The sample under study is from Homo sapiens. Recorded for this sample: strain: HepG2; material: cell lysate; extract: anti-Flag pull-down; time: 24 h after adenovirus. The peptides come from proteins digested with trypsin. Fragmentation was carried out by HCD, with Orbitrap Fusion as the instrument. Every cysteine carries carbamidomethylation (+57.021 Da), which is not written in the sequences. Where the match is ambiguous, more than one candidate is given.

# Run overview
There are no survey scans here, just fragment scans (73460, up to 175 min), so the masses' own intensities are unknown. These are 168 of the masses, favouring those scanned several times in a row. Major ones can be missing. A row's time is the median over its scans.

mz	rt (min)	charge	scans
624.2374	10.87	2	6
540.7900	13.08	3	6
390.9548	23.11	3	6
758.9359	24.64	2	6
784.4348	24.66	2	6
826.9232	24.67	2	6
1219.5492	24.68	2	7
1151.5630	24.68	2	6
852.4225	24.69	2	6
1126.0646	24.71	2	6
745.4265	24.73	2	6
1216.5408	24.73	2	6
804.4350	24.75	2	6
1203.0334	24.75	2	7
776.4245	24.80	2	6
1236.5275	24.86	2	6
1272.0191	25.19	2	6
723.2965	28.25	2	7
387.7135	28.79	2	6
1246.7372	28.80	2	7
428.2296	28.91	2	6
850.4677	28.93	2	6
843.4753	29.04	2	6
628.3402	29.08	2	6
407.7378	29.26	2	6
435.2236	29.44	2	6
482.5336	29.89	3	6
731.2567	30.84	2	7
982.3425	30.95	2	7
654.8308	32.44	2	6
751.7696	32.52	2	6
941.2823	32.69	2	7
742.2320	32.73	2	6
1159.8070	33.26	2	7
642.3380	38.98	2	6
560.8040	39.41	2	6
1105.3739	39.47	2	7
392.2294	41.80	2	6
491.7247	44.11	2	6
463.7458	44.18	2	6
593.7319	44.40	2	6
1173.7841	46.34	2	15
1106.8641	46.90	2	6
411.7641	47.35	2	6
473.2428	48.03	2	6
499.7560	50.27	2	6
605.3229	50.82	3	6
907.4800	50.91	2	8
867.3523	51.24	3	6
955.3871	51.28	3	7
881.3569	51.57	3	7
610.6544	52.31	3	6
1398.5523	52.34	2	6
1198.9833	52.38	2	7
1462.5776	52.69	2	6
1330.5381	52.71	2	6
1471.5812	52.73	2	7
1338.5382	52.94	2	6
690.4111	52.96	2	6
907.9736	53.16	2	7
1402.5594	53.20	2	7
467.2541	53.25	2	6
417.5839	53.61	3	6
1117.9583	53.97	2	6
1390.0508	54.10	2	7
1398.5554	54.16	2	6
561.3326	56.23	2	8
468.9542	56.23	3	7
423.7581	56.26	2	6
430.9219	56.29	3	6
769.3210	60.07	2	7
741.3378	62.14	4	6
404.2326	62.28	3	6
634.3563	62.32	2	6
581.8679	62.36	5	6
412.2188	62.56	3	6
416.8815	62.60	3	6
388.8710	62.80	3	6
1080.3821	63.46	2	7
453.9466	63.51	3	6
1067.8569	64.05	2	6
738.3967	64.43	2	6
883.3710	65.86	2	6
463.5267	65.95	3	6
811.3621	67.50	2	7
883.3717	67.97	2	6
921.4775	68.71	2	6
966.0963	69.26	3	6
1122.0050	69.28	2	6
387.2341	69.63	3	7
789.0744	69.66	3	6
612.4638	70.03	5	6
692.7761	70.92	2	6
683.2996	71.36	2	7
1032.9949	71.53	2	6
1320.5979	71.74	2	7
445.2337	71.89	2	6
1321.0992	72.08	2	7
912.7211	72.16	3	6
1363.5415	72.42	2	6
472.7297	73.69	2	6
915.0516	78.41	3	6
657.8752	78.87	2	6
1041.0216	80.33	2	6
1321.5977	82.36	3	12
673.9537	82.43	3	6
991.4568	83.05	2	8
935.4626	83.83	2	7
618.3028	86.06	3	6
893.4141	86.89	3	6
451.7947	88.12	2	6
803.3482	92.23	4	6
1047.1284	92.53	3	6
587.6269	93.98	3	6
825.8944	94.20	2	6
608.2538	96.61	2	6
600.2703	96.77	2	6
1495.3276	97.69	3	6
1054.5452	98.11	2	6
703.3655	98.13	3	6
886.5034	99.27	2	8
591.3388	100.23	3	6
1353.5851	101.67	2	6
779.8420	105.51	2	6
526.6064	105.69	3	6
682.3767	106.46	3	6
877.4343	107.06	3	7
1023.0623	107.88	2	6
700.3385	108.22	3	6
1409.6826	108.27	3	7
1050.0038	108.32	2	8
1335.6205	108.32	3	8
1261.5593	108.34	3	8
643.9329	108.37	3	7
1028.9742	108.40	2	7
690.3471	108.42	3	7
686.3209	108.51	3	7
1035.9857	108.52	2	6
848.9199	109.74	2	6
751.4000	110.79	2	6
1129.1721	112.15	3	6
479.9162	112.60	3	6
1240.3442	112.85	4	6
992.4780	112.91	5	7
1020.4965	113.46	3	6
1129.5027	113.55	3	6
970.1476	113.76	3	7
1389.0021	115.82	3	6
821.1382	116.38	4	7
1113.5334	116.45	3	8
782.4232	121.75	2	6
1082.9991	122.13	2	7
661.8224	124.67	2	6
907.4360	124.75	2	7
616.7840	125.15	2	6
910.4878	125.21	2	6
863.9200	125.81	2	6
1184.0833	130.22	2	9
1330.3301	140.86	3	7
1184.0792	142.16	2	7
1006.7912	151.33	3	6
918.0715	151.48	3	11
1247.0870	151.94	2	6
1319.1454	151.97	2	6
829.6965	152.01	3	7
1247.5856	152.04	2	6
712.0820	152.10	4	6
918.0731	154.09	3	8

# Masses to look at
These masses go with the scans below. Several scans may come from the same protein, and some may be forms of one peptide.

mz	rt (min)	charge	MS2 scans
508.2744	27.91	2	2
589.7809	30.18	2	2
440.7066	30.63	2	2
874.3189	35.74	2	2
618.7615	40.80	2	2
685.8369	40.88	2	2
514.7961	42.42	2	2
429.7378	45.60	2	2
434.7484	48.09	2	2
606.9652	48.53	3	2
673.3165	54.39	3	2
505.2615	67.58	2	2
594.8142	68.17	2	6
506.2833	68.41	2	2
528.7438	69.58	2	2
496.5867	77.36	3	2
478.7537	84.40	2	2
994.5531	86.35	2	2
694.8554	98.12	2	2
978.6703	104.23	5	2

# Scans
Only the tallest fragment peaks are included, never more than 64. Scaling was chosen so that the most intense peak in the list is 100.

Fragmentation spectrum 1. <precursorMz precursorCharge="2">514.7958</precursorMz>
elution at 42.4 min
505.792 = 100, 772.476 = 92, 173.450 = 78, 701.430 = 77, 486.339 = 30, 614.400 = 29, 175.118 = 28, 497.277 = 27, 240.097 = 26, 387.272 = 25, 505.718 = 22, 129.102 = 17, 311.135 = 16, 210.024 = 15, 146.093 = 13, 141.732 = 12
Labelled peaks:
m/z 175.12: y1
m/z 240.10: b2-NH3
m/z 311.14: b3-NH3
m/z 387.27: y3
m/z 486.34: y4
m/z 505.79: prec-H2O^2
m/z 614.40: y5
m/z 701.43: y6
m/z 772.48: y7
Peptide: QQASQVLVR
Certainty: very strong
Other possibilities: none
Source protein: Vitamin K-dependent protein S (PROS1, P07225)

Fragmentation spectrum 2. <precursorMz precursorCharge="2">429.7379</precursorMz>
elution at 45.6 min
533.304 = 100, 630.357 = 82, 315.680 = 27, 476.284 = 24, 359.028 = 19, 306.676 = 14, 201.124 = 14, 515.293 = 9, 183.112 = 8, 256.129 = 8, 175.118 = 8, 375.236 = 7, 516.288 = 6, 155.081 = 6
Labelled peaks:
m/z 155.08: int. PG
m/z 175.12: y1
m/z 201.12: a2
m/z 256.13: int. PGT
m/z 306.68: y6-H2O^2
m/z 315.68: y6^2
m/z 375.24: y3
m/z 476.28: y4
m/z 515.29: y5-H2O
m/z 516.29: y5-NH3
m/z 533.30: y5
m/z 630.36: y6
Peptide: LDPGTISR
Certainty: very strong
Other possibilities: none
Source protein: Prolyl 4-hydroxylase subunit alpha-2 (P4HA2, O15460)

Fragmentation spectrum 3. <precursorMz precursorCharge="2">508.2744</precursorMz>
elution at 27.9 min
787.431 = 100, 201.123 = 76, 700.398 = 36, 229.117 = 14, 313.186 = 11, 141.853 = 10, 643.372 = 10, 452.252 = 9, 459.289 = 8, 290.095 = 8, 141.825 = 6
Labelled peaks:
m/z 201.12: a2
m/z 229.12: b2
m/z 313.19: y6-H2O^2
m/z 459.29: y4
m/z 643.37: y6
m/z 700.40: y7
m/z 787.43: y8
Peptide: DISGPSPSKK
Certainty: strong
Other possibilities: none
Source protein: Methylthioribulose-1-phosphate dehydratase (APIP, Q96GX9)

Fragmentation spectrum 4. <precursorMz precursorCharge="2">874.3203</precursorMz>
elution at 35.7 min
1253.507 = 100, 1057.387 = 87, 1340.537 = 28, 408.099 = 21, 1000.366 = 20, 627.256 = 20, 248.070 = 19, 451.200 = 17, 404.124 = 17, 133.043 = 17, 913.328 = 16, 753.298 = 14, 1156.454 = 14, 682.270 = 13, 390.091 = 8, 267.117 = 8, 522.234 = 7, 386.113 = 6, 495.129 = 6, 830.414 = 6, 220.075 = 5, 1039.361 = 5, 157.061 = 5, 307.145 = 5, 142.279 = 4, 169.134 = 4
Labelled peaks:
m/z 133.04: a1
m/z 220.08: a2
m/z 248.07: b2
m/z 307.15: y2
m/z 390.09: b3-H2O
m/z 408.10: b3
m/z 451.20: y4
m/z 495.13: b4
m/z 522.23: y5
m/z 627.26: y12^2
m/z 682.27: y6
m/z 753.30: y7
m/z 913.33: y8
m/z 1000.37: y9
m/z 1039.36: y10-H2O
m/z 1057.39: y10
m/z 1156.45: y11
m/z 1253.51: y12
m/z 1340.54: y13
Peptide: CSCSPVGSCACAGSCK
Certainty: very strong
Other possibilities: none
Source protein: Metallothionein-1X (MT1X, P80297)

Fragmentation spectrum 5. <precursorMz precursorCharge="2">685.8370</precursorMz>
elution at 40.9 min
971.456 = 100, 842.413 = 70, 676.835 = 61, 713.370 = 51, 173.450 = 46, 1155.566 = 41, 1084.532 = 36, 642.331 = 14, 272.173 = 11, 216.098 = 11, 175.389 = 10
Labelled peaks:
m/z 216.10: b2
m/z 272.17: y2
m/z 642.33: y5
m/z 676.84: prec-H2O^2
m/z 713.37: y6
m/z 842.41: y7
m/z 971.46: y8
m/z 1084.53: y9
m/z 1155.57: y10
Peptide: QSALEEAQQNPR
Certainty: very strong
Other possibilities: none
Source protein: SPARC-related modular calcium-binding protein 1 (SMOC1, Q9H4F8)

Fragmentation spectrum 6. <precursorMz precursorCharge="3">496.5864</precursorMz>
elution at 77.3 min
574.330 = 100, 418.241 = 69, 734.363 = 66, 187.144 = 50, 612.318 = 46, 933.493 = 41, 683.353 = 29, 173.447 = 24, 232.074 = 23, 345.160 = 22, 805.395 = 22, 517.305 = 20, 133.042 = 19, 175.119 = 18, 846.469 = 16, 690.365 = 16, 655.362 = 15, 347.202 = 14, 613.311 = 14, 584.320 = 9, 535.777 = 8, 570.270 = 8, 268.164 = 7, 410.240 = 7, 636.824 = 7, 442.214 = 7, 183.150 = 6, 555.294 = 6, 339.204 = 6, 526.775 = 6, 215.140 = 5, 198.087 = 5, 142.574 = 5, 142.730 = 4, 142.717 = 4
Labelled peaks:
m/z 133.04: a1
m/z 175.12: y1
m/z 232.07: b2
m/z 268.16: int. PLG
m/z 339.20: int. PLGA
m/z 345.16: b3
m/z 347.20: y3
m/z 410.24: int. PLGAA
m/z 418.24: y4
m/z 442.21: b4
m/z 517.31: y5
m/z 555.29: b5
m/z 570.27: int. PLGAAC
m/z 574.33: y6
m/z 584.32: a6
m/z 612.32: b6
m/z 655.36: y14-H2O^2
m/z 683.35: b7
m/z 734.36: y7
m/z 805.40: y8
Peptide: CALPLGAACGVATAR
Certainty: very strong
Other possibilities: none
Source protein: Insulin-like growth factor-binding protein 1 (IGFBP1, P08833)

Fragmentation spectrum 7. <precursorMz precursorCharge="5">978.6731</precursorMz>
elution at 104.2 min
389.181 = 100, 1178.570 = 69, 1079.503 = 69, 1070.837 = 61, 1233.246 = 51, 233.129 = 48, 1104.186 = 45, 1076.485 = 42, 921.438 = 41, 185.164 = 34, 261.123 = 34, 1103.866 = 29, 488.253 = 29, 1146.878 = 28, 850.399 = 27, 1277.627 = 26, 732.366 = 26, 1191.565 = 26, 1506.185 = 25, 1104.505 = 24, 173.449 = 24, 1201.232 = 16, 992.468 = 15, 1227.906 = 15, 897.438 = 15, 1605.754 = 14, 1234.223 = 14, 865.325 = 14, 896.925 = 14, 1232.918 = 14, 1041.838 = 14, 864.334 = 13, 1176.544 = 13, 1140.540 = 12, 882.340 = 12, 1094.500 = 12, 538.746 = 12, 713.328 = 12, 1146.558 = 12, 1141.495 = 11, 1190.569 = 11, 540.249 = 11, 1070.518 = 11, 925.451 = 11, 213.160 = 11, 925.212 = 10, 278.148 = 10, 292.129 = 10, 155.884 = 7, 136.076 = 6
Labelled peaks: nothing assigned
Peptide: no confident match

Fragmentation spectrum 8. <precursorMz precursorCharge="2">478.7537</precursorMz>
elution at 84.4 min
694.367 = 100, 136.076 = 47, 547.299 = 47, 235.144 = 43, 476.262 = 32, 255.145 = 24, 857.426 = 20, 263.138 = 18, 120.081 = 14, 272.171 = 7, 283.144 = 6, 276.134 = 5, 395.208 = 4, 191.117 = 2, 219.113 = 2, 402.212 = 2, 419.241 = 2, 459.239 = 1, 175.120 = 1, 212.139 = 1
Labelled peaks:
m/z 120.08: imm F
m/z 136.08: imm Y
m/z 175.12: y1
m/z 191.12: int. FA-CO
m/z 219.11: int. FA
m/z 235.14: a2
m/z 255.15: y2-NH3
m/z 263.14: b2
m/z 272.17: y2
m/z 276.13: int. FAG
m/z 402.21: y3-NH3
m/z 419.24: y3
m/z 459.24: y4-NH3
m/z 476.26: y4
m/z 547.30: y5
m/z 694.37: y6
m/z 857.43: y7
Peptide: VYFAGFPR
Certainty: very strong
Other possibilities: none
Source protein: Vitamin K-dependent protein S (PROS1, P07225)

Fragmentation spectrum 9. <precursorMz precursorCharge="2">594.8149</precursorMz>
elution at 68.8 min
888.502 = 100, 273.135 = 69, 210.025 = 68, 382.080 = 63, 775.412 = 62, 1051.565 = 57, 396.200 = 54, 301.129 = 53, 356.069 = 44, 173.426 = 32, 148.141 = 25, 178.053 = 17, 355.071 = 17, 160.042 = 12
Labelled peaks: nothing assigned
Peptide: not identified

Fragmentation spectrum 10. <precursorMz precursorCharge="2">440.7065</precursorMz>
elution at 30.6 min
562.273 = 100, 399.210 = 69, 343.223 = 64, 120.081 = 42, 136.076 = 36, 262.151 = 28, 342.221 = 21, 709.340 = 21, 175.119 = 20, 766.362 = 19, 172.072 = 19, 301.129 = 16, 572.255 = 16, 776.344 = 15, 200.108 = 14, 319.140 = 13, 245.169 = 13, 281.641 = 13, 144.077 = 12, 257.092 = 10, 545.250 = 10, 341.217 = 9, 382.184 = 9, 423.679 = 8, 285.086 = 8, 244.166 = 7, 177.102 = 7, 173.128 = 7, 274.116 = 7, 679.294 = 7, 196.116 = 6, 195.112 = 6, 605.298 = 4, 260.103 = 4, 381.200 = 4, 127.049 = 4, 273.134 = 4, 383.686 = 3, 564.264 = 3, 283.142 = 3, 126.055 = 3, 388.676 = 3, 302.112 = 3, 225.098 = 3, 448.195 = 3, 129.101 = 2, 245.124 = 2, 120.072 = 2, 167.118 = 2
Labelled peaks:
m/z 120.08: imm F
m/z 136.08: imm Y
m/z 144.08: a2
m/z 172.07: b2
m/z 175.12: y1
m/z 225.10: int. HS
m/z 245.12: y2-NH3
m/z 262.15: y2
m/z 281.64: y4^2
m/z 301.13: b3-H2O
m/z 302.11: b3-NH3
m/z 319.14: b3
m/z 381.20: y3-H2O
m/z 382.18: y3-NH3
m/z 383.69: y6^2
m/z 399.21: y3
m/z 448.20: int. FYH
m/z 545.25: y4-NH3
m/z 562.27: y4
m/z 709.34: y5
m/z 766.36: y6
Peptide: NGFYHSR
Certainty: very strong
Other possibilities: none
Source protein: Insulin-like growth factor-binding protein 1 (IGFBP1, P08833)

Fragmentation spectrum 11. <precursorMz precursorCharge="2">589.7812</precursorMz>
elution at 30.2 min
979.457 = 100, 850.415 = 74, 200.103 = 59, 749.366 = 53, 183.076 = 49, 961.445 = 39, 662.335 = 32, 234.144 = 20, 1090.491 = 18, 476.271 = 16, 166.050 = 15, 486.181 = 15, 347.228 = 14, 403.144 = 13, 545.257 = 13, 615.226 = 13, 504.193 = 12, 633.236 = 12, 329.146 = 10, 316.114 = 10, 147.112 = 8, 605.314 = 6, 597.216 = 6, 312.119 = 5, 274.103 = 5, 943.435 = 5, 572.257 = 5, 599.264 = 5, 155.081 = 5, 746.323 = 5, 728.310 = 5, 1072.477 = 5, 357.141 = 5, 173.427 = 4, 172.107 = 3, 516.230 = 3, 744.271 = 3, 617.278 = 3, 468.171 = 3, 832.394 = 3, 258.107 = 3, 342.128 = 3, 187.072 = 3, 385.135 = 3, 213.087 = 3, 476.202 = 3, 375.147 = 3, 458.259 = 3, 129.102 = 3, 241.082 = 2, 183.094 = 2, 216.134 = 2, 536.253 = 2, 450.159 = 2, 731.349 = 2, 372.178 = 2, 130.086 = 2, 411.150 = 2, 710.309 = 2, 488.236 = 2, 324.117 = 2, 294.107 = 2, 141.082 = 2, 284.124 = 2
Labelled peaks:
m/z 129.10: y1-H2O
m/z 130.09: y1-NH3
m/z 147.11: y1
m/z 172.11: a2
m/z 183.08: b2-NH3
m/z 187.07: int. GE
m/z 200.10: b2
m/z 216.13: y2-H2O
m/z 234.14: y2
m/z 258.11: int. QE
m/z 274.10: int. SGE
m/z 312.12: b3-NH3
m/z 316.11: int. GEE
m/z 329.15: b3
m/z 347.23: y3
m/z 372.18: int. EEI
m/z 403.14: int. SGEE
m/z 458.26: y4-H2O
m/z 476.27: y4
m/z 545.26: y10-H2O^2
m/z 605.31: y5
m/z 662.34: y6
m/z 749.37: y7
m/z 850.42: y8
m/z 961.45: y9-H2O
m/z 979.46: y9
m/z 1090.49: y10-NH3
Peptide: AQETSGEEISK
Certainty: very strong
Other possibilities: none
Source protein: Insulin-like growth factor-binding protein 1 (IGFBP1, P08833)

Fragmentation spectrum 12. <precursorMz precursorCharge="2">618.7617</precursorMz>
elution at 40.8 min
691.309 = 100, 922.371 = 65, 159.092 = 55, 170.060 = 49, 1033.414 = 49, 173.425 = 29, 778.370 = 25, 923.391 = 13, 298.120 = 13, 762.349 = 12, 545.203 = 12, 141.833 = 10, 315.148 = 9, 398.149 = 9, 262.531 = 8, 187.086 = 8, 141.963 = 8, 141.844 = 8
Labelled peaks:
m/z 159.09: imm W
m/z 298.12: b2-NH3
m/z 315.15: b2
m/z 545.20: int. PCSAE
m/z 691.31: y6
m/z 762.35: y7
m/z 922.37: y8
m/z 1033.41: y9-NH3
Peptide: WQCAPCSAEK
Certainty: strong
Other possibilities: none
Source protein: Insulin-like growth factor-binding protein 1 (IGFBP1, P08833)

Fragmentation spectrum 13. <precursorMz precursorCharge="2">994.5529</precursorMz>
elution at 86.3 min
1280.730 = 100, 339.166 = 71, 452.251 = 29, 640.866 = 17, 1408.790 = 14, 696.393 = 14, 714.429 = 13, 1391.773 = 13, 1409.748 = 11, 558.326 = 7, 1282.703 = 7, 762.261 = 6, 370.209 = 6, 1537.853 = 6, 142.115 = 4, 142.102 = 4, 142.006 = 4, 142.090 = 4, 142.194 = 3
Labelled peaks: nothing assigned
Peptide: no confident match

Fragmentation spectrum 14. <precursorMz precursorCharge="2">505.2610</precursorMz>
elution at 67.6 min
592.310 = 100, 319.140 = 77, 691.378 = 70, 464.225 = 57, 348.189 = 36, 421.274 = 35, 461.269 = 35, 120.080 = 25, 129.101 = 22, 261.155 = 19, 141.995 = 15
Labelled peaks:
m/z 120.08: imm F
m/z 129.10: y1-H2O
m/z 261.16: y2
m/z 319.14: b3
m/z 348.19: y3
m/z 461.27: y4
m/z 592.31: y5
m/z 691.38: y6
Peptide: NGFVMLSNK
Certainty: very strong
Other possibilities: none
Source protein: Vitamin K-dependent protein S (PROS1, P07225)

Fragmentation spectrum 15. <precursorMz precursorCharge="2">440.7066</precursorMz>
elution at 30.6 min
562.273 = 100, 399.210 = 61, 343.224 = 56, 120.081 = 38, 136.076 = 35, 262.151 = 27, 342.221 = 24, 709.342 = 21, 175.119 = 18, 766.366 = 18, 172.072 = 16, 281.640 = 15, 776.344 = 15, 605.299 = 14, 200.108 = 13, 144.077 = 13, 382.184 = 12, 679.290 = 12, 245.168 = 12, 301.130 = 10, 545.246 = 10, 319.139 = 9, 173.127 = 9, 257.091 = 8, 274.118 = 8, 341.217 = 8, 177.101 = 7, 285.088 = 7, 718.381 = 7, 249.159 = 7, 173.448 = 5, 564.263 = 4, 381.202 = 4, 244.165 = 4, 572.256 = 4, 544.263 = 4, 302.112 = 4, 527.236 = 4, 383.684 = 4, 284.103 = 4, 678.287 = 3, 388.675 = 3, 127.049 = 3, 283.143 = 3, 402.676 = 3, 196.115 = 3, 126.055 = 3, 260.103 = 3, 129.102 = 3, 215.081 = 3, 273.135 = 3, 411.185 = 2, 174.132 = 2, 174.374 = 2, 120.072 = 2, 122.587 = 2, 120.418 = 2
Same precursor as scan 10 and at about the same time. The peaks in common include scan 10's y1, y2, y3, y4, y4^2, y5, y6 and y6^2.
Labelled peaks:
m/z 120.08: imm F
m/z 136.08: imm Y
m/z 144.08: a2
m/z 172.07: b2
m/z 175.12: y1
m/z 262.15: y2
m/z 281.64: y4^2
m/z 301.13: b3-H2O
m/z 302.11: b3-NH3
m/z 319.14: b3
m/z 381.20: y3-H2O
m/z 382.18: y3-NH3
m/z 383.68: y6^2
m/z 399.21: y3
m/z 544.26: y4-H2O
m/z 545.25: y4-NH3
m/z 562.27: y4
m/z 709.34: y5
m/z 766.37: y6
Peptide: NGFYHSR
Certainty: very strong
Other possibilities: none
Source protein: Insulin-like growth factor-binding protein 1 (IGFBP1, P08833)

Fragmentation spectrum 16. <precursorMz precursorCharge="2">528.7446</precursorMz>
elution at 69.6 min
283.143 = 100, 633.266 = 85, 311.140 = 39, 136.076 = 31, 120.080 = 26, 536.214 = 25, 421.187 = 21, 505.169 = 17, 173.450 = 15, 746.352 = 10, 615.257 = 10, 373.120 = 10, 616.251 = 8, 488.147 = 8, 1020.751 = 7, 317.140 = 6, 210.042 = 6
Labelled peaks:
m/z 120.08: imm F
m/z 136.08: imm Y
m/z 283.14: a2
m/z 311.14: b2
m/z 317.14: y5^2
m/z 373.12: int. PN(+0.98)C
m/z 421.19: y3
m/z 536.21: y4
m/z 633.27: y5
m/z 746.35: y6
Peptide: FYLPN(+0.98)CNK
Certainty: strong
Other possibilities: none
Source protein: Insulin-like growth factor-binding protein 1 (IGFBP1, P08833)

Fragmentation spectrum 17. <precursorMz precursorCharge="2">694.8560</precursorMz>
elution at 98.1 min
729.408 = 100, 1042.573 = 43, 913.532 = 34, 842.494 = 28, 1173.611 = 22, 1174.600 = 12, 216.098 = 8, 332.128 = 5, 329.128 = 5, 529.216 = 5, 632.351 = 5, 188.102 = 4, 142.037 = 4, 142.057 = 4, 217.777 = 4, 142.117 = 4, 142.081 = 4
Labelled peaks:
m/z 188.10: a2
m/z 216.10: b2
m/z 329.13: b3-H2O
m/z 332.13: int. MEA
m/z 632.35: y5
m/z 729.41: y6
m/z 842.49: y7
m/z 913.53: y8
m/z 1042.57: y9
m/z 1173.61: y10
Peptide: NTMEALPACLLR
Certainty: very strong
Other possibilities: none
Source protein: Thymidine kinase, cytosolic (TK1, P04183)

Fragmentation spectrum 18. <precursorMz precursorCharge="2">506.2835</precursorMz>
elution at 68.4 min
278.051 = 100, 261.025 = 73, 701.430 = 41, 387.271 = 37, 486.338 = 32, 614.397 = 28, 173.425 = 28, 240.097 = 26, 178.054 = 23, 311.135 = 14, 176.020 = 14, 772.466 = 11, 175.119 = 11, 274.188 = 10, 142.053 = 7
Against scan 1, the neutral mass is about 17.02 Da lighter. The peaks in common include scan 1's y1, y3, y4, y5, y6 and y7.
Labelled peaks:
m/z 175.12: y1
m/z 240.10: b2
m/z 274.19: y2
m/z 311.14: b3
m/z 387.27: y3
m/z 486.34: y4
m/z 614.40: y5
m/z 701.43: y6
m/z 772.47: y7
Peptide: (-17.03)-QQASQVLVR
Certainty: very strong
Other possibilities: none
Source protein: Vitamin K-dependent protein S (PROS1, P07225)

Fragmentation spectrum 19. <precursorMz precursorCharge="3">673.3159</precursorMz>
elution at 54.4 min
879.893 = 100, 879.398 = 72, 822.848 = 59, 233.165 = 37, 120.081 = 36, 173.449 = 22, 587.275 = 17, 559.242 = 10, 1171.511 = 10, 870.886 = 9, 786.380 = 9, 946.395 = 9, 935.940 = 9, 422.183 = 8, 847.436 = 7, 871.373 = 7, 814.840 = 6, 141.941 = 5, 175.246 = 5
Labelled peaks:
m/z 120.08: imm F
m/z 233.17: a2
m/z 422.18: y3
m/z 559.24: y4
m/z 786.38: y6
m/z 822.85: y13^2
m/z 847.44: b7
m/z 870.89: y14-NH3^2
m/z 879.40: y14^2
m/z 879.89: y14^2+i
m/z 935.94: y15^2
m/z 946.40: y7
m/z 1171.51: y9
Peptide: FLISDRDPQCNLHCSR
Certainty: very strong
Other possibilities: none
Source protein: SPARC-related modular calcium-binding protein 1 (SMOC1, Q9H4F8)

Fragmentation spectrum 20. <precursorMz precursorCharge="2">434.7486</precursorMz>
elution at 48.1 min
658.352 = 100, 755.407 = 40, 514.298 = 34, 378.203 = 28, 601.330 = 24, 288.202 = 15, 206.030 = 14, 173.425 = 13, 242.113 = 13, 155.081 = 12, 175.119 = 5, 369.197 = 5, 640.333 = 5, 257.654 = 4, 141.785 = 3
Labelled peaks:
m/z 155.08: int. PG
m/z 175.12: y1
m/z 242.11: int. PGS
m/z 257.65: y4^2
m/z 288.20: y2
m/z 369.20: y7-H2O^2
m/z 378.20: y7^2
m/z 514.30: y4
m/z 601.33: y5
m/z 640.33: y6-H2O
m/z 658.35: y6
m/z 755.41: y7
Peptide: IPGSPEIR
Certainty: very strong
Other possibilities: none
Source protein: Insulin-like growth factor-binding protein 1 (IGFBP1, P08833)

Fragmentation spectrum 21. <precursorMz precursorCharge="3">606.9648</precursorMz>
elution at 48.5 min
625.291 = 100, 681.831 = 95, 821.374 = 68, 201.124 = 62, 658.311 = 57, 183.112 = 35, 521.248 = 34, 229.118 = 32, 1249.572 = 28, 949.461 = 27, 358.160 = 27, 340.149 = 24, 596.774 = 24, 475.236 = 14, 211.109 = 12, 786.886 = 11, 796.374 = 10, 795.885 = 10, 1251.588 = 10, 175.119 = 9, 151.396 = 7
Labelled peaks:
m/z 175.12: y1
m/z 201.12: a2
m/z 211.11: b2-H2O
m/z 229.12: b2
m/z 340.15: b3-H2O
m/z 358.16: b3
m/z 475.24: y7^2
m/z 521.25: y4
m/z 596.77: y10^2
m/z 625.29: y11^2
m/z 658.31: y5
m/z 681.83: y12^2
m/z 786.89: y14-H2O^2
m/z 795.89: y14^2
m/z 821.37: y6
m/z 949.46: y7
m/z 1249.57: y11
Peptide: EVEVIGGADKYHSVCR
Certainty: very strong
Other possibilities: none
Source protein: Thymidine kinase, cytosolic (TK1, P04183)

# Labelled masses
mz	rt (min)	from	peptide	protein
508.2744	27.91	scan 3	DISGPSPSKK	APIP
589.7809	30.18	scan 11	AQETSGEEISK	IGFBP1
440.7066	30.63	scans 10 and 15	NGFYHSR	IGFBP1
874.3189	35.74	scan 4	CSCSPVGSCACAGSCK	MT1X
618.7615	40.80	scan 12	WQCAPCSAEK	IGFBP1
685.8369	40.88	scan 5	QSALEEAQQNPR	SMOC1
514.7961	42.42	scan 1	QQASQVLVR	PROS1
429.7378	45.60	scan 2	LDPGTISR	P4HA2
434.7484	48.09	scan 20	IPGSPEIR	IGFBP1
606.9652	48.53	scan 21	EVEVIGGADKYHSVCR	TK1
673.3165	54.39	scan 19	FLISDRDPQCNLHCSR	SMOC1
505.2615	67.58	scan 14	NGFVMLSNK	PROS1
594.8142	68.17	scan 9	unknown	-
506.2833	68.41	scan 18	(-17.03)-QQASQVLVR	PROS1
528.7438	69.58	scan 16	FYLPN(+0.98)CNK	IGFBP1
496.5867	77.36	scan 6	CALPLGAACGVATAR	IGFBP1
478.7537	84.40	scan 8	VYFAGFPR	PROS1
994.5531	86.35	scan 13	unknown	-
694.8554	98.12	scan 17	NTMEALPACLLR	TK1
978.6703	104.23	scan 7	unknown	-

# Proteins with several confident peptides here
- Scans 1, 8, 14 and 18: 3 peptides of Vitamin K-dependent protein S (PROS1, P07225). These scans cover residues 30-38, 188-196 and 425-432 of its 676 residues.
- Scans 5 and 19: 2 peptides of SPARC-related modular calcium-binding protein 1 (SMOC1, Q9H4F8). These scans cover residues 34-49 and 232-243 of its 434 residues.
- Scans 6, 10, 11, 12, 15, 16 and 20: 6 peptides of Insulin-like growth factor-binding protein 1 (IGFBP1, P08833). These scans cover residues 28-37, 63-77, 190-215 and 239-246 of its 259 residues.
- Scans 17 and 21: 2 peptides of Thymidine kinase, cytosolic (TK1, P04183). These scans cover residues 71-82 and 171-186 of its 234 residues.